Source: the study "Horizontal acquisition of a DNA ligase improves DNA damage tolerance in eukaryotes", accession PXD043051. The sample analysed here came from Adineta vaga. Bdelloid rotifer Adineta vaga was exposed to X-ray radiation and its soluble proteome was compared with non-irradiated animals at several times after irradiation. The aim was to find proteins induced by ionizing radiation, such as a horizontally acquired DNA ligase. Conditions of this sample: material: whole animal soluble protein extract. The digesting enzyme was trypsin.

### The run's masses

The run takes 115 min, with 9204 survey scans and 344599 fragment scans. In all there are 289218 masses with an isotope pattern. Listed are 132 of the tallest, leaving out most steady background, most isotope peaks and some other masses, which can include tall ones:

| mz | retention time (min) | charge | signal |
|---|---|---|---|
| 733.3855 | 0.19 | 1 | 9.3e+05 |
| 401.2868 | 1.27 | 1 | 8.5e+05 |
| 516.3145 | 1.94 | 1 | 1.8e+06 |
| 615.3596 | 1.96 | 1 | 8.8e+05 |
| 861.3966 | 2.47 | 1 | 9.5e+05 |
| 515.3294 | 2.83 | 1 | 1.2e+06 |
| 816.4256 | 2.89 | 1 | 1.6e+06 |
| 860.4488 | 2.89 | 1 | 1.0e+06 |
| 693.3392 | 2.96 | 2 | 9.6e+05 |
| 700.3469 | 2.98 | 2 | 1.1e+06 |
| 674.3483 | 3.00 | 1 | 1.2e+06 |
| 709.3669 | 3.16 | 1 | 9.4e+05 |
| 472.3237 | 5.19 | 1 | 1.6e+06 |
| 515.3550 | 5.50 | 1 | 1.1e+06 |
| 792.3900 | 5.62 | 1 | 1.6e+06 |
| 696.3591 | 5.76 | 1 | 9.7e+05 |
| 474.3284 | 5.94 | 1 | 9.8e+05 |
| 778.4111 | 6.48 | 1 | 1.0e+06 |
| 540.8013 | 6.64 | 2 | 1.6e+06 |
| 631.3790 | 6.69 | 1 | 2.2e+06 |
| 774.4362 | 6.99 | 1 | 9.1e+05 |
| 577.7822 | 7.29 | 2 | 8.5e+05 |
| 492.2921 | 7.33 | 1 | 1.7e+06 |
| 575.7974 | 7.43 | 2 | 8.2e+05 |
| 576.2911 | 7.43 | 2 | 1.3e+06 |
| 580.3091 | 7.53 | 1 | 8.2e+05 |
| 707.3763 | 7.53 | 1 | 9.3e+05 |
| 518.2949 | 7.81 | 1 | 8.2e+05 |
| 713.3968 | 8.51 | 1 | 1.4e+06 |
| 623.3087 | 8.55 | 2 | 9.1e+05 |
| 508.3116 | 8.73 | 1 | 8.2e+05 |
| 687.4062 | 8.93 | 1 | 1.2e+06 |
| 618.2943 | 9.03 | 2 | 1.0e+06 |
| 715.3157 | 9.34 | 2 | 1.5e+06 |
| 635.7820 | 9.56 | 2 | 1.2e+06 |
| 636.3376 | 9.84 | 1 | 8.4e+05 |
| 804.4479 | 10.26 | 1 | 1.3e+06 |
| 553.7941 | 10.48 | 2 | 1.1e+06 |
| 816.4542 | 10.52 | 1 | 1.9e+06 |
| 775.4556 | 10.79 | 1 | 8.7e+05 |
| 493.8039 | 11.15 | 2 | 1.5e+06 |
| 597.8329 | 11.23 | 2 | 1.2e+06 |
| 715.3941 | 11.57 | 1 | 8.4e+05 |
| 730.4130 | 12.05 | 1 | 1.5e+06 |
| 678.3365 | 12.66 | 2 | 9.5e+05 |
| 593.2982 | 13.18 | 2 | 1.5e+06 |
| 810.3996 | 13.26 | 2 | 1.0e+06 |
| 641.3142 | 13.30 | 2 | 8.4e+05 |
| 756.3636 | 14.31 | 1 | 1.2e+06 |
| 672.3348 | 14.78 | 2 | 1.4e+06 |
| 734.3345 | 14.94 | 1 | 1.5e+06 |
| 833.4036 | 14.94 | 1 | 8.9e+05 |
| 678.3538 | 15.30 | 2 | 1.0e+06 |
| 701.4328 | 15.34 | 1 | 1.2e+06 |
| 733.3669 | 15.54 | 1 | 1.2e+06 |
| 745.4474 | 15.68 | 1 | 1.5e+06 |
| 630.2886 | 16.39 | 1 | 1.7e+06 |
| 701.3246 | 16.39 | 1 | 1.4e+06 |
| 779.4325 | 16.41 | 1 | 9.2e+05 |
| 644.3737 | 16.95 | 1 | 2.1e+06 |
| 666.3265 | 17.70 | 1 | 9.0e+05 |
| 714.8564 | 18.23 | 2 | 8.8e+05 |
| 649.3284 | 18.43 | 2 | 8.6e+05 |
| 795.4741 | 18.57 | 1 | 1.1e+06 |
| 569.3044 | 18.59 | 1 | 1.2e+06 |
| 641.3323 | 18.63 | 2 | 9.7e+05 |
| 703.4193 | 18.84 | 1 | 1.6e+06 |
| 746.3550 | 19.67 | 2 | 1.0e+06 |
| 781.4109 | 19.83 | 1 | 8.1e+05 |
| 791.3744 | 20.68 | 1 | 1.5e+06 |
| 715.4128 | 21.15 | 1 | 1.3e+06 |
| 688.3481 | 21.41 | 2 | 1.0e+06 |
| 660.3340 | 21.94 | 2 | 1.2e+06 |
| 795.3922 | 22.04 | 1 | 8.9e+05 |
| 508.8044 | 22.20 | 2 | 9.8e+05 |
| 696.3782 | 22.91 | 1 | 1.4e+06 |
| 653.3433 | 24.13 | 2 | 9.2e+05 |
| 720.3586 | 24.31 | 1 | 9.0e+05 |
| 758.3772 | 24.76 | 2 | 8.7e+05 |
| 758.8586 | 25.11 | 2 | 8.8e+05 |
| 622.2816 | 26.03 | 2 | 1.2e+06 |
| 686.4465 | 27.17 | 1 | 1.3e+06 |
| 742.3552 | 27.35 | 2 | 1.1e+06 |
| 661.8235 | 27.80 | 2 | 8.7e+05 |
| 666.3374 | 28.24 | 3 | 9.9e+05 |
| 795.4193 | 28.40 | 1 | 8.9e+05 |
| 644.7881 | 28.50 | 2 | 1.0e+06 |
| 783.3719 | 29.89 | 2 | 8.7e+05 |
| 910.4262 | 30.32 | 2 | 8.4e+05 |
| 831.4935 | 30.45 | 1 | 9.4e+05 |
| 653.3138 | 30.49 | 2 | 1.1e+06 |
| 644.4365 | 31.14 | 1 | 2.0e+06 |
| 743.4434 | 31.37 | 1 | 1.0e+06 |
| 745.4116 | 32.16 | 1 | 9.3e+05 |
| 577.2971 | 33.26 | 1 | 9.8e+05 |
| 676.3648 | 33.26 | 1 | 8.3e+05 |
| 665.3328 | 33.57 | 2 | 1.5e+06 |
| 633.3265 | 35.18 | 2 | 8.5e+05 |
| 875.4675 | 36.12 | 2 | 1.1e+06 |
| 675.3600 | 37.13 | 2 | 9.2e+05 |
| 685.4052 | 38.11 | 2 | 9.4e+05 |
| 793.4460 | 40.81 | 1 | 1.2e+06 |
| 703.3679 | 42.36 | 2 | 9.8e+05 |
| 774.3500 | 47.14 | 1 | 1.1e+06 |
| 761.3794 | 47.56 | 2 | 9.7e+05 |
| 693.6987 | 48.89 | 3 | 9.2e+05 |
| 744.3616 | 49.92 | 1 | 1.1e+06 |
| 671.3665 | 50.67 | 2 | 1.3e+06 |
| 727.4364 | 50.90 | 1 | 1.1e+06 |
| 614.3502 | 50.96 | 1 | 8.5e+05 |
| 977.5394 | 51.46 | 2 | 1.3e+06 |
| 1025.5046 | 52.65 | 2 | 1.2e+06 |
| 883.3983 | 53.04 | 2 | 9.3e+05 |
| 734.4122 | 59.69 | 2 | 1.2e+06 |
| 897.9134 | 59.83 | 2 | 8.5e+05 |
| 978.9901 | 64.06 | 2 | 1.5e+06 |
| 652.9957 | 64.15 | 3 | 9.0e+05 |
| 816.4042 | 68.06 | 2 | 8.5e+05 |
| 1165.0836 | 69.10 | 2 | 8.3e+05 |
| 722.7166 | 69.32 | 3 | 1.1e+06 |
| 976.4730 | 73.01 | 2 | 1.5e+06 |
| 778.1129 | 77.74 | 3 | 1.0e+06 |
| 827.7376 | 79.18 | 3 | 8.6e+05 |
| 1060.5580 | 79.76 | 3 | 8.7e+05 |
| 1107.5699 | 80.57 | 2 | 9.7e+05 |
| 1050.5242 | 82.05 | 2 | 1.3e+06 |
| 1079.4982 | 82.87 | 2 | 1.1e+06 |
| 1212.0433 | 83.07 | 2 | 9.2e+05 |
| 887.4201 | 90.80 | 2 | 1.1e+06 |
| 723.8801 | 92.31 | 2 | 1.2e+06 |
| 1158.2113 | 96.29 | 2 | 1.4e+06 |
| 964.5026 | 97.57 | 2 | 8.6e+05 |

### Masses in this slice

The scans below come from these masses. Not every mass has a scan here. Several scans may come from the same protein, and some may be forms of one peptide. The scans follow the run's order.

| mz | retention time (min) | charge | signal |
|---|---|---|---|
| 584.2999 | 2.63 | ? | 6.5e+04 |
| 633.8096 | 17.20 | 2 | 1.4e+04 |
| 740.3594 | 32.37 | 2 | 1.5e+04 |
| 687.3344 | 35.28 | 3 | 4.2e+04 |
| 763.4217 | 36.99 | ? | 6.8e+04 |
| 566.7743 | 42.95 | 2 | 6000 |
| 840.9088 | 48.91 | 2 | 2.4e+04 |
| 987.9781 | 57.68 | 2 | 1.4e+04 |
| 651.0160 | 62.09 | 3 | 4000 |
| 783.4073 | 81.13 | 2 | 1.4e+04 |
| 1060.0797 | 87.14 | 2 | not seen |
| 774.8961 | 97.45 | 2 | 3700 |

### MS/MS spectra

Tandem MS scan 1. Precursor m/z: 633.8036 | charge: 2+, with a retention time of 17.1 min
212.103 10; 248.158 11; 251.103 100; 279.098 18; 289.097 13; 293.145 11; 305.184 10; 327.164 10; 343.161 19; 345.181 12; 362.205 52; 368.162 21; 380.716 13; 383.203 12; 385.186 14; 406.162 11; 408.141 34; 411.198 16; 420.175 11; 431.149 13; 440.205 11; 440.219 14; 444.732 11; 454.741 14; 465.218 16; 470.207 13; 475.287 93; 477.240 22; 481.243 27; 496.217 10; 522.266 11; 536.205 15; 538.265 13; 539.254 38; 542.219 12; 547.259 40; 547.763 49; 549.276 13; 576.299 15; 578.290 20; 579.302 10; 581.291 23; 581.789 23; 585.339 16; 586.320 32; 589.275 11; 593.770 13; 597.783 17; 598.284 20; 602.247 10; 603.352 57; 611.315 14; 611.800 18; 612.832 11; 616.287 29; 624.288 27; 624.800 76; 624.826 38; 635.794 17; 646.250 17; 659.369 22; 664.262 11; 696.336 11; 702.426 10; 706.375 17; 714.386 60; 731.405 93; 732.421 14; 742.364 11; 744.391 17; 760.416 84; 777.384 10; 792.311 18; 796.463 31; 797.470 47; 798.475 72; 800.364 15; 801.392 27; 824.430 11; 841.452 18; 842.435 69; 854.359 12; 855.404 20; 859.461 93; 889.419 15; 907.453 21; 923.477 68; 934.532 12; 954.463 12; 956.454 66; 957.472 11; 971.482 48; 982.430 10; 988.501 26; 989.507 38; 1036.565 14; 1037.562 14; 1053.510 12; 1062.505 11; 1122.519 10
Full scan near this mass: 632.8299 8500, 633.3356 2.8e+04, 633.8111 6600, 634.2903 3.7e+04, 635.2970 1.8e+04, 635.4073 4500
Peaks accounted for:
| m/z | ion |
|---|---|
| 248.16 | y2 +TK |
| 362.21 | y3 +N |
| 475.29 | y4 +I |
| 603.35 | y5 +Q |
| 731.41 | y6 +Q |
| 859.46 | y7 +Q |
| 988.50 | y8 +E |
| 576.30 | y9++ +Y |
| 279.10 | b2 +DY |
| 408.14 | b3 +E |
| 536.21 | b4 +Q |
| 664.26 | b5 +Q |
| 792.31 | b6 +Q |
| 345.18 | y3-NH3 |
| 585.34 | y5-H2O |
| 586.32 | y5-NH3 |
| 714.39 | y6-NH3 |
| 841.45 | y7-H2O |
| 842.44 | y7-NH3 |
| 971.48 | y8-NH3 |
| 646.25 | b5-H2O |
| 251.10 | a2 |
| 624.80 | precursor-H2O++ |
| 385.19 | internal-QQQ |
Candidate peptides:
#1 DYEQQQINTK (near certain)
From: a variant or close relative of Leucine zipper transcription factor-like protein 1 (XAT740_LOCUS3361, A0A813T832, Adineta ricciae)

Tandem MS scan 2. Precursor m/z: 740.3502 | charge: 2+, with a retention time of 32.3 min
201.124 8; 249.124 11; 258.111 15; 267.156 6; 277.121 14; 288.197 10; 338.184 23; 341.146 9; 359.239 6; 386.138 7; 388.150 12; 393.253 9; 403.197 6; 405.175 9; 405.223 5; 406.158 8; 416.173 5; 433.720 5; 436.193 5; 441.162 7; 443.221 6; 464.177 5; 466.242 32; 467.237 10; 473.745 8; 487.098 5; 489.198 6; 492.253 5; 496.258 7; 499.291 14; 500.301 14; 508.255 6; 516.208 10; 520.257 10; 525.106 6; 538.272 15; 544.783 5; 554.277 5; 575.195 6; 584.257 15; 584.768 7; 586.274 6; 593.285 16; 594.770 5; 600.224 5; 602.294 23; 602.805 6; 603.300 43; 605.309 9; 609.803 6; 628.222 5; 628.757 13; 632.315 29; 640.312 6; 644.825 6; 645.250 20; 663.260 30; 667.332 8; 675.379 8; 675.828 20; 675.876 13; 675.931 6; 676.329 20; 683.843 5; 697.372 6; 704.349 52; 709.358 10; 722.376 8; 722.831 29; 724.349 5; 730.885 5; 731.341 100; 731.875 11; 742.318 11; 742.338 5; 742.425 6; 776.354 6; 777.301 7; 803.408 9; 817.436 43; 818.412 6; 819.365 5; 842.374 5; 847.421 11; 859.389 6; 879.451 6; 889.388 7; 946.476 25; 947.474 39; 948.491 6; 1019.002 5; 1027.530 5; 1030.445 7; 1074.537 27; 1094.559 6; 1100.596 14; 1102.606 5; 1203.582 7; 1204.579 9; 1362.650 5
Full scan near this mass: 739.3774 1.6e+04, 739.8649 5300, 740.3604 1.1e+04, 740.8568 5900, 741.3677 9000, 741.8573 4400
Peaks accounted for:
| m/z | ion |
|---|---|
| 338.18 | y2 +YR |
| 466.24 | y3 +Q |
| 603.30 | y4 +H |
| 704.35 | y5 +T |
| 817.44 | y6 +L |
| 946.48 | y7 +E |
| 473.75 | y7++ |
| 1074.54 | y8 +Q |
| 1203.58 | y9 +E |
| 602.29 | y9++ |
| 675.83 | y10++ +F |
| 277.12 | b2 +EF |
| 406.16 | b3 +E |
| 663.26 | b5 +QE |
| 776.35 | b6 +L |
| 586.27 | y4-NH3 |
| 593.29 | y9-H2O++ |
| 388.15 | b3-H2O |
| 516.21 | b4-H2O |
| 645.25 | b5-H2O |
| 859.39 | b7-H2O |
| 249.12 | a2 |
| 731.34 | precursor-H2O++ |
| 258.11 | internal-EQ |
| 676.33 | y10++ 13C |
| 1204.58 | y9 13C |
Candidate peptides:
#1 EFEQELTHQYR (near certain)
From: Leucine zipper transcription factor-like protein 1 (XAT740_LOCUS3361, A0A813T832, Adineta ricciae)

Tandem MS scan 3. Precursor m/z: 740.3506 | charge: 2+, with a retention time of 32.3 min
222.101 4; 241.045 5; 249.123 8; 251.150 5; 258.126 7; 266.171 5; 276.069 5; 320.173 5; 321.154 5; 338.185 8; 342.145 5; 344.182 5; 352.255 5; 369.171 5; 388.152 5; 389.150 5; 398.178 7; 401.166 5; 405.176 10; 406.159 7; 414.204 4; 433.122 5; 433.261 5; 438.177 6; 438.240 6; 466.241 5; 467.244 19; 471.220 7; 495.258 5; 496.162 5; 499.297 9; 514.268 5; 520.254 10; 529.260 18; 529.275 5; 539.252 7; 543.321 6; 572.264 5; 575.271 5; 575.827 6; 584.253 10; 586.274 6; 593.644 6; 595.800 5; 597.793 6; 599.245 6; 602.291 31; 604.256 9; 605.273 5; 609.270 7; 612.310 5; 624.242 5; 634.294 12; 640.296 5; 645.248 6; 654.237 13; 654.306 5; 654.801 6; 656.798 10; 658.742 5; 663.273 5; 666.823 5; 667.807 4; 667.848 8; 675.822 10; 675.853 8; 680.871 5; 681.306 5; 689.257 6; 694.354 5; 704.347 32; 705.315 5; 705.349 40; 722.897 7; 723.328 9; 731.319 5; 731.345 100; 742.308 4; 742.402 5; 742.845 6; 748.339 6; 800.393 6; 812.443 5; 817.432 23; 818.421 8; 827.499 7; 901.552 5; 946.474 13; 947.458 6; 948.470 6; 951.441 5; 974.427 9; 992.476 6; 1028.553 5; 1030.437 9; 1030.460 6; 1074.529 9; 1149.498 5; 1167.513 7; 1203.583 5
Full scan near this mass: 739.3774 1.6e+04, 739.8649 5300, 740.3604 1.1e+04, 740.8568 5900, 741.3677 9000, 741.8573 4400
The same precursor as scan 2 and at about the same time. Shared peaks include scan 2's y3, y5, y6, y7, y8, y9, y9++ and y10++.
Peaks accounted for:
| m/z | ion |
|---|---|
| 338.19 | y2 +YR |
| 466.24 | y3 +Q |
| 704.35 | y5 +TH |
| 817.43 | y6 +L |
| 946.47 | y7 +E |
| 1074.53 | y8 +Q |
| 1203.58 | y9 +E |
| 602.29 | y9++ |
| 675.82 | y10++ +F |
| 406.16 | b3 +EFE |
| 663.27 | b5 +QE |
| 320.17 | y2-H2O |
| 321.15 | y2-NH3 |
| 586.27 | y4-NH3 |
| 800.39 | y6-NH3 |
| 529.26 | y8-NH3++ |
| 666.82 | y10-H2O++ |
| 388.15 | b3-H2O |
| 645.25 | b5-H2O |
| 249.12 | a2 |
| 731.35 | precursor-H2O++ |
| 344.18 | internal-ELT |
| 405.18 | internal-FEQ |
Candidate peptides:
#1 EFEQELTHQYR (near certain)
From: Leucine zipper transcription factor-like protein 1 (XAT740_LOCUS3361, A0A813T832, Adineta ricciae)

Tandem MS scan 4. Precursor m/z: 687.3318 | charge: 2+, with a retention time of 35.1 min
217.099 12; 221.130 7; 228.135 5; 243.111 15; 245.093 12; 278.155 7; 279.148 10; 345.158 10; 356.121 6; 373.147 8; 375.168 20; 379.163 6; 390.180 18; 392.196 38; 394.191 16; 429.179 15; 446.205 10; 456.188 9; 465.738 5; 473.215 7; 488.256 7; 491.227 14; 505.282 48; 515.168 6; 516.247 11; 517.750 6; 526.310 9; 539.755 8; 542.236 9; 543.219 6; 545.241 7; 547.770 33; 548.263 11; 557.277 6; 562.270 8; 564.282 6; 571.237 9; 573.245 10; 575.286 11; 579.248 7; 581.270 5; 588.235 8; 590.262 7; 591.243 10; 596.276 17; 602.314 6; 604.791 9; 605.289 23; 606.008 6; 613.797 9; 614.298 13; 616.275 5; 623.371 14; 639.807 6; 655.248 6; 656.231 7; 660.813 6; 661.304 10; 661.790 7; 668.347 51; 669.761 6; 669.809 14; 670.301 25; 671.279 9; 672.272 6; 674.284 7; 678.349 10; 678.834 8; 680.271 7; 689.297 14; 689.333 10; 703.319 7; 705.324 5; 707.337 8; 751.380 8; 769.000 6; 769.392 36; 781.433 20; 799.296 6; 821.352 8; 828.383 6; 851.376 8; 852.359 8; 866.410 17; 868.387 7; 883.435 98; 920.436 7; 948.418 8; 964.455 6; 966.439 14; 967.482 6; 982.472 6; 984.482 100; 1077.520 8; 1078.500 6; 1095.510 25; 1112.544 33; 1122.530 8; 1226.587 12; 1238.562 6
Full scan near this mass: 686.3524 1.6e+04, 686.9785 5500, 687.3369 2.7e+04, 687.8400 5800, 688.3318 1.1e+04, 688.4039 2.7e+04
Peaks accounted for:
| m/z | ion |
|---|---|
| 278.16 | y2 +MK |
| 392.20 | y3 +N |
| 505.28 | y4 +L |
| 668.35 | y5 +Y |
| 769.39 | y6 +T |
| 883.44 | y7 +N |
| 984.48 | y8 +T |
| 1112.54 | y9 +Q |
| 1226.59 | y10 +N |
| 613.80 | y10++ |
| 390.18 | b3 +FNQ |
| 491.23 | b4 +T |
| 982.47 | b8 |
| 375.17 | y3-NH3 |
| 488.26 | y4-NH3 |
| 751.38 | y6-H2O |
| 866.41 | y7-NH3 |
| 1095.51 | y9-NH3 |
| 547.77 | y9-H2O++ |
| 548.26 | y9-NH3++ |
| 604.79 | y10-H2O++ |
| 605.29 | y10-NH3++ |
| 245.09 | b2-NH3 |
| 373.15 | b3-NH3 |
| 473.22 | b4-H2O |
| 588.24 | b5-NH3 |
| 689.30 | b6-NH3 |
| 851.38 | b7-H2O |
| 852.36 | b7-NH3 |
| 964.46 | b8-H2O |
| 1078.50 | b9-H2O |
| 228.14 | internal-LN |
| 243.11 | internal-NQ |
| 379.16 | internal-NTY |
| 614.30 | y10++ 13C |
Candidate peptides:
#1 FNQTNTYLNMK (toss-up)
#2 FNQTNTYINMK (toss-up)
From: Leucine zipper transcription factor-like protein 1 (XAT740_LOCUS3361, A0A813T832, Adineta ricciae)

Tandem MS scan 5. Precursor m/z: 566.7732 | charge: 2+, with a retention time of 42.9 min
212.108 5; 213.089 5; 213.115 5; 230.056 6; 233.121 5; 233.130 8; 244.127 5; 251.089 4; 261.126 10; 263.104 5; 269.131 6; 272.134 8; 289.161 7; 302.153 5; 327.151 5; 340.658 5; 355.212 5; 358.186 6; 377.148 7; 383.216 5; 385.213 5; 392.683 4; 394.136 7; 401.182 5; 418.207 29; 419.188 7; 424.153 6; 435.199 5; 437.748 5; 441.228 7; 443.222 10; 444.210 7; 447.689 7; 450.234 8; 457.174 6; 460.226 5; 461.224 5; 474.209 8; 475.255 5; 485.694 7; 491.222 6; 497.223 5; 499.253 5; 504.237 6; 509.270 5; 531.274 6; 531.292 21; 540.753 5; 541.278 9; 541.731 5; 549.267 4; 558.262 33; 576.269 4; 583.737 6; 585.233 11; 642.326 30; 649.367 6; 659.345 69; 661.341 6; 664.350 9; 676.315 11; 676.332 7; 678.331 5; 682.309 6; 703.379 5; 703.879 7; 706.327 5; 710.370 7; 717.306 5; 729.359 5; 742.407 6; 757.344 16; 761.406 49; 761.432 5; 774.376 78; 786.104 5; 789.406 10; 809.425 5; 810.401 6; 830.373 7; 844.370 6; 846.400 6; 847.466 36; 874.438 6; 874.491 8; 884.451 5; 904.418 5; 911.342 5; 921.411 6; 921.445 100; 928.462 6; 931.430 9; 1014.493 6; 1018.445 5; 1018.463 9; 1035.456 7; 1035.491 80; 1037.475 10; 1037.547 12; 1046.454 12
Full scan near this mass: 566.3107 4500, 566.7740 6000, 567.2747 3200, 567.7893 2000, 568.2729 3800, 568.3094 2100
Peaks accounted for:
| m/z | ion |
|---|---|
| 289.16 | y2 +NR |
| 418.21 | y3 +E |
| 531.29 | y4 +L |
| 659.35 | y5 +Q |
| 774.38 | y6 +D |
| 921.45 | y7 +F |
| 461.22 | y7++ |
| 1035.49 | y8 +N |
| 844.37 | b7 |
| 272.13 | y2-NH3 |
| 401.18 | y3-NH3 |
| 642.33 | y5-NH3 |
| 757.34 | y6-NH3 |
| 904.42 | y7-NH3 |
| 1018.46 | y8-NH3 |
| 457.17 | b4-NH3 |
| 585.23 | b5-NH3 |
| 558.26 | precursor-NH3++ |
| 263.10 | internal-FD |
| 377.15 | internal-NFD |
Candidate peptides:
#1 PNFDQLENR (near certain)
From: Leucine zipper transcription factor-like protein 1 (XAT740_LOCUS3361, A0A813T832, Adineta ricciae)

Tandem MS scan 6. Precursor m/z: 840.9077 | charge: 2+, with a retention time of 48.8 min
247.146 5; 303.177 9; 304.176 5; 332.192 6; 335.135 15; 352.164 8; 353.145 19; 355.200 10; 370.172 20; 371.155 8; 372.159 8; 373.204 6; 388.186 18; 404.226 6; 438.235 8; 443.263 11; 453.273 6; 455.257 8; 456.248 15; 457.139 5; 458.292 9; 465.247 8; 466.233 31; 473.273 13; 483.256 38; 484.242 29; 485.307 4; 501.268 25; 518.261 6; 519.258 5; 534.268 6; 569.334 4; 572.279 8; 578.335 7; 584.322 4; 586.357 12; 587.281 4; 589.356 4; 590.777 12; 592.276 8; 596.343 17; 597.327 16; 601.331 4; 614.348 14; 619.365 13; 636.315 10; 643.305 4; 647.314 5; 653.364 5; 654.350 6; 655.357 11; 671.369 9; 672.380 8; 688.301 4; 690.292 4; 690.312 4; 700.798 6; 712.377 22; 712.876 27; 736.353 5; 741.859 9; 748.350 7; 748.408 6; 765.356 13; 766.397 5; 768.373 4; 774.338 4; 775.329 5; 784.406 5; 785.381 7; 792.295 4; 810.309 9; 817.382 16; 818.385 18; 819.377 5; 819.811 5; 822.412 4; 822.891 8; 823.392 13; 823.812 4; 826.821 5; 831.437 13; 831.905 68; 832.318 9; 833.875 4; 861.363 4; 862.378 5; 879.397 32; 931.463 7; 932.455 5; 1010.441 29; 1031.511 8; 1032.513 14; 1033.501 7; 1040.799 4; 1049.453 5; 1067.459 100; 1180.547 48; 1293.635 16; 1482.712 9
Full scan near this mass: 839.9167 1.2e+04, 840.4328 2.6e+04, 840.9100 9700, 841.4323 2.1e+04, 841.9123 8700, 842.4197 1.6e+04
Peaks accounted for:
| m/z | ion |
|---|---|
| 303.18 | y3 +GAR |
| 404.23 | y4 +T |
| 636.32 | y6 +TM |
| 765.36 | y7 +E |
| 879.40 | y8 +N |
| 1010.44 | y9 +M |
| 1067.46 | y10 +G |
| 1180.55 | y11 +L |
| 590.78 | y11++ |
| 1293.64 | y12 +I |
| 647.31 | y12++ |
| 388.19 | b4 |
| 501.27 | b5 +I |
| 614.35 | b6 +L |
| 671.37 | b7 +G |
| 862.38 | y8-NH3 |
| 1049.45 | y10-H2O |
| 768.37 | y15-NH3++ |
| 370.17 | b4-H2O |
| 371.16 | b4-NH3 |
| 483.26 | b5-H2O |
| 484.24 | b5-NH3 |
| 596.34 | b6-H2O |
| 597.33 | b6-NH3 |
| 653.36 | b7-H2O |
| 654.35 | b7-NH3 |
| 784.41 | b8-H2O |
| 785.38 | b8-NH3 |
| 473.27 | a5 |
| 586.36 | a6 |
| 831.91 | precursor-H2O++ |
Candidate peptides:
#1 QASTILGMNETMTGAR (near certain)
From: Serine/threonine-protein kinase RIO1 (OKA104_LOCUS8152, A0A818Q9N4, Adineta steineri)

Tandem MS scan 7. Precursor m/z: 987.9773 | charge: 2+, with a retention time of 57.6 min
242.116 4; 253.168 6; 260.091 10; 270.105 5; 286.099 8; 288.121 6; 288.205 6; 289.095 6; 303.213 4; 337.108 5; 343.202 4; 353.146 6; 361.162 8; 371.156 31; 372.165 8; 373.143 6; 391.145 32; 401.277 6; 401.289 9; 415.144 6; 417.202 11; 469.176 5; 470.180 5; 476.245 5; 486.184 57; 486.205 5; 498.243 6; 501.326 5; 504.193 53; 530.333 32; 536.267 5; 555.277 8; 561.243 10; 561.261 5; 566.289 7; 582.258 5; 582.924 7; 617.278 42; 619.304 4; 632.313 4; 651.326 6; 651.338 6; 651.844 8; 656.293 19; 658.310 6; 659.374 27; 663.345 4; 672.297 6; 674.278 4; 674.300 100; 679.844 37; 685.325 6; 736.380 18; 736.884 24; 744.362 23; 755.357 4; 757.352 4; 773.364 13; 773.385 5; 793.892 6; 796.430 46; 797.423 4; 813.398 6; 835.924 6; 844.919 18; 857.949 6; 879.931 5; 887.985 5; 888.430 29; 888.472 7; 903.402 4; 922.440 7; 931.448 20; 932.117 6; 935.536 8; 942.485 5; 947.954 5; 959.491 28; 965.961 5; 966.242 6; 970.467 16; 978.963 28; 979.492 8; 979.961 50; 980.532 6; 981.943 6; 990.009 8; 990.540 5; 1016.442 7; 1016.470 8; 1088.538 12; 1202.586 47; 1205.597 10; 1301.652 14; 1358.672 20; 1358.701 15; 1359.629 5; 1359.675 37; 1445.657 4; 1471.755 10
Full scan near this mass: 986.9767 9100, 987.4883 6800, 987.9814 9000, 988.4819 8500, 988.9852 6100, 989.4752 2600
Peaks accounted for:
| m/z | ion |
|---|---|
| 288.21 | y2 +IR |
| 401.29 | y3 +I |
| 530.33 | y4 +E |
| 659.37 | y5 +E |
| 796.43 | y6 +H |
| 959.49 | y7 +Y |
| 1088.54 | y8 +E |
| 1202.59 | y9 +N |
| 1301.65 | y10 +V |
| 651.33 | y10++ |
| 1358.67 | y11 +G |
| 679.84 | y11++ |
| 1471.76 | y12 +L |
| 736.38 | y12++ |
| 793.89 | y13++ +D |
| 931.45 | y16++ +SST |
| 288.12 | b3 +[+42.0106]-ASS |
| 504.19 | b5 +TD |
| 617.28 | b6 +L |
| 674.30 | b7 +G |
| 773.36 | b8 +V |
| 1016.44 | b10 +NE |
| 942.49 | y7-NH3 |
| 536.27 | y8-NH3++ |
| 922.44 | y16-H2O++ |
| 270.11 | b3-H2O |
| 371.16 | b4-H2O |
| 486.18 | b5-H2O |
| 656.29 | b7-H2O |
| 755.36 | b8-H2O |
| 978.96 | precursor-H2O++ |
| 391.15 | internal-SSTD |
| 417.20 | internal-STDL |
| 736.88 | y12++ 13C |
Candidate peptides:
#1 [+42.0106]-ASSTDLGVNEYHEEIIR (near certain)
From: Leucine zipper transcription factor-like protein 1 (XAT740_LOCUS3361, A0A813T832, Adineta ricciae)

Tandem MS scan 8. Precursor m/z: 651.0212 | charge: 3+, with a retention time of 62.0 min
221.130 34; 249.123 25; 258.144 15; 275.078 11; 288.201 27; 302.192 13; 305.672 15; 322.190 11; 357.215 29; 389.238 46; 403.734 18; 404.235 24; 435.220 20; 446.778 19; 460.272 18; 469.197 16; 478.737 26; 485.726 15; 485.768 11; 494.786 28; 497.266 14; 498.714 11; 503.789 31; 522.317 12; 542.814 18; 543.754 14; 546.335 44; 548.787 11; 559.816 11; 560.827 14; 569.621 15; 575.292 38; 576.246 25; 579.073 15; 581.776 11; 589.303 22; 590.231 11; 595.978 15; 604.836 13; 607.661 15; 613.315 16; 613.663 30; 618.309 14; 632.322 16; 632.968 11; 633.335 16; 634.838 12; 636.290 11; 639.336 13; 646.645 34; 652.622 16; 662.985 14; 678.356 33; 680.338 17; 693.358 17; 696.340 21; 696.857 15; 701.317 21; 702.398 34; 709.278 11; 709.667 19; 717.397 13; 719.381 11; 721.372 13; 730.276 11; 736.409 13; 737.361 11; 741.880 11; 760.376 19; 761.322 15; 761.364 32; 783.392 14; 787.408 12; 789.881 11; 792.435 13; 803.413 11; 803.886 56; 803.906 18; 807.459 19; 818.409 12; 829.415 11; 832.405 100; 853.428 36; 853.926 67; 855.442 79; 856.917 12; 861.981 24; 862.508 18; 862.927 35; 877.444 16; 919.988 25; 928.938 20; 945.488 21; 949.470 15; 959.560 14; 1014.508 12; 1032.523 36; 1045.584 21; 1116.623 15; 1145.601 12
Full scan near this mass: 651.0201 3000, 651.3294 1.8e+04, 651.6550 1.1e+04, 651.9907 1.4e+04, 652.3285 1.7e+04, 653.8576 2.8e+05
Peaks accounted for: no assignments
Candidate peptides: no peptide assigned

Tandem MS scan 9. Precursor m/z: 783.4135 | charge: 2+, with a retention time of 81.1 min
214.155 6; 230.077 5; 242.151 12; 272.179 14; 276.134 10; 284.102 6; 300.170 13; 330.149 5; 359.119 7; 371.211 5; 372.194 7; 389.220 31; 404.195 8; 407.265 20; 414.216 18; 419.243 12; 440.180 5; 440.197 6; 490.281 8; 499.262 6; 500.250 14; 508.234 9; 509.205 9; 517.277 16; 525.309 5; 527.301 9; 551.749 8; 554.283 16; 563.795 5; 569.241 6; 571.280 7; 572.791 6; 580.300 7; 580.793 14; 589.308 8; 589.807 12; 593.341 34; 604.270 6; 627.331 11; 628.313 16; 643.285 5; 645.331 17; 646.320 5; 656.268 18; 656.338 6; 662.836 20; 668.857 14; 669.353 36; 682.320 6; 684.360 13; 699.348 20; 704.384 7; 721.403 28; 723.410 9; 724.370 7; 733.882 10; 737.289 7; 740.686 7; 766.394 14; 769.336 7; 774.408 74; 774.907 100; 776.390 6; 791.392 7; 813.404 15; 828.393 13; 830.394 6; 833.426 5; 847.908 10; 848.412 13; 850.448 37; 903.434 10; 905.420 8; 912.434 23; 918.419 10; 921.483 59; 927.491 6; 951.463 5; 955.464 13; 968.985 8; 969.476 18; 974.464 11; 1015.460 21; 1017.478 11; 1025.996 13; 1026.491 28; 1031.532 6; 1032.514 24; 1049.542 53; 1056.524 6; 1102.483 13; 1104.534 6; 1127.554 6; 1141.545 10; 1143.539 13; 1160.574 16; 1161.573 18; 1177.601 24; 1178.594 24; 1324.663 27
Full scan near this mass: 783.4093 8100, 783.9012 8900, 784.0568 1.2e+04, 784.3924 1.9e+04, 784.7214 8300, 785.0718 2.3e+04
Peaks accounted for:
| m/z | ion |
|---|---|
| 407.27 | y3 +FLK |
| 593.34 | y4 +W |
| 721.40 | y5 +Q |
| 850.45 | y6 +E |
| 921.48 | y7 +A |
| 1049.54 | y8 +Q |
| 1177.60 | y9 +Q |
| 589.31 | y9++ |
| 1324.66 | y10 +F |
| 662.84 | y10++ |
| 242.15 | b2 +QL |
| 389.22 | b3 +F |
| 517.28 | b4 +Q |
| 645.33 | b5 +Q |
| 704.38 | y5-NH3 |
| 833.43 | y6-NH3 |
| 1031.53 | y8-H2O |
| 1032.51 | y8-NH3 |
| 1160.57 | y9-NH3 |
| 580.30 | y9-H2O++ |
| 580.79 | y9-NH3++ |
| 371.21 | b3-H2O |
| 372.19 | b3-NH3 |
| 499.26 | b4-H2O |
| 500.25 | b4-NH3 |
| 627.33 | b5-H2O |
| 628.31 | b5-NH3 |
| 699.35 | b6-NH3 |
| 828.39 | b7-NH3 |
| 955.46 | b8-H2O |
| 1141.55 | b9-H2O |
| 214.16 | a2 |
| 774.41 | precursor-H2O++ |
| 774.91 | precursor-NH3++ |
| 276.13 | internal-FQ |
| 404.20 | internal-FQQ |
| 1161.57 | y9-NH3 13C |
Candidate peptides:
#1 QLFQQAEQWFLK (near certain)
From: Leucine zipper transcription factor-like protein 1 (XAT740_LOCUS3361, A0A813T832, Adineta ricciae)

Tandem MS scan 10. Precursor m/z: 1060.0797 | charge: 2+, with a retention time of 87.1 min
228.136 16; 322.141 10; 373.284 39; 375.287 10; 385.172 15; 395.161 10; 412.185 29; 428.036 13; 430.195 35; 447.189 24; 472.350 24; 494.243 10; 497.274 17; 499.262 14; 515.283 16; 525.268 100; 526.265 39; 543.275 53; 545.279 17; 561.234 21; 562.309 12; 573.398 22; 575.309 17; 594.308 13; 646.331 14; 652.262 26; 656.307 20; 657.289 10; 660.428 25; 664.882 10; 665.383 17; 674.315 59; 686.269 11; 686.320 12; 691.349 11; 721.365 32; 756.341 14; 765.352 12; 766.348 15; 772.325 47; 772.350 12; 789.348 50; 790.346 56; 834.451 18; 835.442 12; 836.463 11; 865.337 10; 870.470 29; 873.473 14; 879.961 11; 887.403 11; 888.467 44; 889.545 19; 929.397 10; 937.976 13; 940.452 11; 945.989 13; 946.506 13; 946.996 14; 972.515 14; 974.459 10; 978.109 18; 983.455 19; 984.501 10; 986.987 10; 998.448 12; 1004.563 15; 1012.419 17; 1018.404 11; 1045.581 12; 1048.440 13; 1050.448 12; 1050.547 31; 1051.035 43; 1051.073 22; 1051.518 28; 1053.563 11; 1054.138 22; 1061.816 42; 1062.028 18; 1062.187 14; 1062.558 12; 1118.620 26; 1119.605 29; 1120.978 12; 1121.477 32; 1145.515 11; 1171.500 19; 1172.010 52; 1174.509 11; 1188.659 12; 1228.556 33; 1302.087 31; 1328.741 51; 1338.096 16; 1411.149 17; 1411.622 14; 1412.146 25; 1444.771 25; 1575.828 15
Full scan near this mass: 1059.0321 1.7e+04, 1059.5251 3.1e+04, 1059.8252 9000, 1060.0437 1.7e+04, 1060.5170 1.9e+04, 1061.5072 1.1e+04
Peaks accounted for:
| m/z | ion |
|---|---|
| 373.28 | y3 +LLK |
| 472.35 | y4 +V |
| 573.40 | y5 +T |
| 660.43 | y6 +S |
| 1119.61 | y10 |
| 665.38 | y12++ +PI |
| 1444.77 | y13 +D |
| 1575.83 | y14 +M |
| 888.47 | y16++ +SL |
| 430.20 | b4 |
| 543.28 | b5 +L |
| 674.32 | b6 +M |
| 789.35 | b7 +D |
| 836.46 | y15-NH3++ |
| 879.96 | y16-NH3++ |
| 412.19 | b4-H2O |
| 525.27 | b5-H2O |
| 656.31 | b6-H2O |
| 657.29 | b6-NH3 |
| 772.33 | b7-NH3 |
| 515.28 | a5 |
| 1050.55 | precursor-H2O++ |
| 1051.04 | precursor-NH3++ |
| 447.19 | internal-SLMD |
| 790.35 | b7 13C |
Candidate peptides:
#1 DLNSLMDPIN[+0.9840]DTKSTVLLK as its M+1 isotope (likely)
#2 DLNSLMDPINDTKSTVLLK as its M+2 isotope (long shot)
From: Leucine zipper transcription factor-like protein 1 (XAT740_LOCUS3361, A0A813T832, Adineta ricciae)

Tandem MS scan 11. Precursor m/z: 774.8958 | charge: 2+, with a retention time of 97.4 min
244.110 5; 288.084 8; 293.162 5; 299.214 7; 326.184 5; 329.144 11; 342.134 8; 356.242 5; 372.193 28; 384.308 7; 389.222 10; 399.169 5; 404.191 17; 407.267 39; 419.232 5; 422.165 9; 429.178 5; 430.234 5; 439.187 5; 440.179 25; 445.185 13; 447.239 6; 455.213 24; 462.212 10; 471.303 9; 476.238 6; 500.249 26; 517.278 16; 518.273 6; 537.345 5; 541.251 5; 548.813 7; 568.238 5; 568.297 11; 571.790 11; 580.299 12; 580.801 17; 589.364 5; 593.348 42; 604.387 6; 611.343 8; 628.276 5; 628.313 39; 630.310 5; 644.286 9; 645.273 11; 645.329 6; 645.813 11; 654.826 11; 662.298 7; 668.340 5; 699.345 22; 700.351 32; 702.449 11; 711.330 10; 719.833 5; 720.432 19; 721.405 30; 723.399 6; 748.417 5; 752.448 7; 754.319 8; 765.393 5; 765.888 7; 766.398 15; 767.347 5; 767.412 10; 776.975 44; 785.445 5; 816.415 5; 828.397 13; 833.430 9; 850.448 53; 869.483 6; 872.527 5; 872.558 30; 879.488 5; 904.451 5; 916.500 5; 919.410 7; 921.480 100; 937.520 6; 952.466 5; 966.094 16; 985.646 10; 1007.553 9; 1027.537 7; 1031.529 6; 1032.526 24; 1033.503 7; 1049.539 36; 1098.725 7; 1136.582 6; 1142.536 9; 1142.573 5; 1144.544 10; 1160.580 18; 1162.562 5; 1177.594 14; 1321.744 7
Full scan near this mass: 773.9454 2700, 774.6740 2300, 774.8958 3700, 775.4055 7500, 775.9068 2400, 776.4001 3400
Compared with scan 9, this peptide measures about 17.04 Da lighter. Shared peaks include scan 9's y3, y4, y5, y6, y7, y8 and y9. Shifted by that mass: scan 9's b3 to 372.19, b4 to 500.25.
Peaks accounted for:
| m/z | ion |
|---|---|
| 407.27 | y3 +FLK |
| 593.35 | y4 +W |
| 721.41 | y5 +Q |
| 850.45 | y6 +E |
| 921.48 | y7 +A |
| 1049.54 | y8 +Q |
| 1177.59 | y9 +Q |
| 372.19 | b3 +[-17.0265]-QLF |
| 500.25 | b4 +Q |
| 628.31 | b5 +Q |
| 699.35 | b6 +A |
| 828.40 | b7 +E |
| 1142.54 | b9 +QW |
| 833.43 | y6-NH3 |
| 904.45 | y7-NH3 |
| 1031.53 | y8-H2O |
| 1032.53 | y8-NH3 |
| 1160.58 | y9-NH3 |
| 580.30 | y9-H2O++ |
| 580.80 | y9-NH3++ |
| 765.89 | precursor-H2O++ |
| 329.14 | internal-QAE |
| 389.22 | internal-LFQ |
| 404.19 | internal-FQQ |
| 447.24 | internal-WFL |
| 462.21 | internal-QWF |
| 517.28 | internal-LFQQ |
Candidate peptides:
#1 [-17.0265]-QLFQQAEQWFLK (near certain)
From: Leucine zipper transcription factor-like protein 1 (XAT740_LOCUS3361, A0A813T832, Adineta ricciae)

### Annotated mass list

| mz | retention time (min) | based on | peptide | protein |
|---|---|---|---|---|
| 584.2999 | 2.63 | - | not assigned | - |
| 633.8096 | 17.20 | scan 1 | DYEQQQINTK | a variant or close relative of Leucine zipper transcription factor-like protein 1 (A0A813T832) |
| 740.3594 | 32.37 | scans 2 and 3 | EFEQELTHQYR | Leucine zipper transcription factor-like protein 1 (A0A813T832) |
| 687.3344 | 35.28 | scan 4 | FNQTNTYLNMK (I or L uncertain) | Leucine zipper transcription factor-like protein 1 (A0A813T832) |
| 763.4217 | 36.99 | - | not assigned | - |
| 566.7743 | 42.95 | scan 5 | PNFDQLENR | Leucine zipper transcription factor-like protein 1 (A0A813T832) |
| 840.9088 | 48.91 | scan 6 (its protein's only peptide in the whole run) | QASTILGMNETMTGAR | Serine/threonine-protein kinase RIO1 (A0A818Q9N4) (rests on one peptide) |
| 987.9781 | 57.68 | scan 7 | [+42.0106]-ASSTDLGVNEYHEEIIR | Leucine zipper transcription factor-like protein 1 (A0A813T832) |
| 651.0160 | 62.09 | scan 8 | not assigned | - |
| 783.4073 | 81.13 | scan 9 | QLFQQAEQWFLK | Leucine zipper transcription factor-like protein 1 (A0A813T832) |
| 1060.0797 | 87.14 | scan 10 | DLNSLMDPIN[+0.9840]DTKSTVLLK as its M+1 isotope (uncertain) | Leucine zipper transcription factor-like protein 1 (A0A813T832) |
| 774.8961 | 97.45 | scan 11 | [-17.0265]-QLFQQAEQWFLK | Leucine zipper transcription factor-like protein 1 (A0A813T832) |

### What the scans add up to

- Scans 1, 2, 3, 4, 5, 7, 9, 10 and 11: 7 peptides of Leucine zipper transcription factor-like protein 1 (XAT740_LOCUS3361, A0A813T832, Adineta ricciae) or of its close relatives.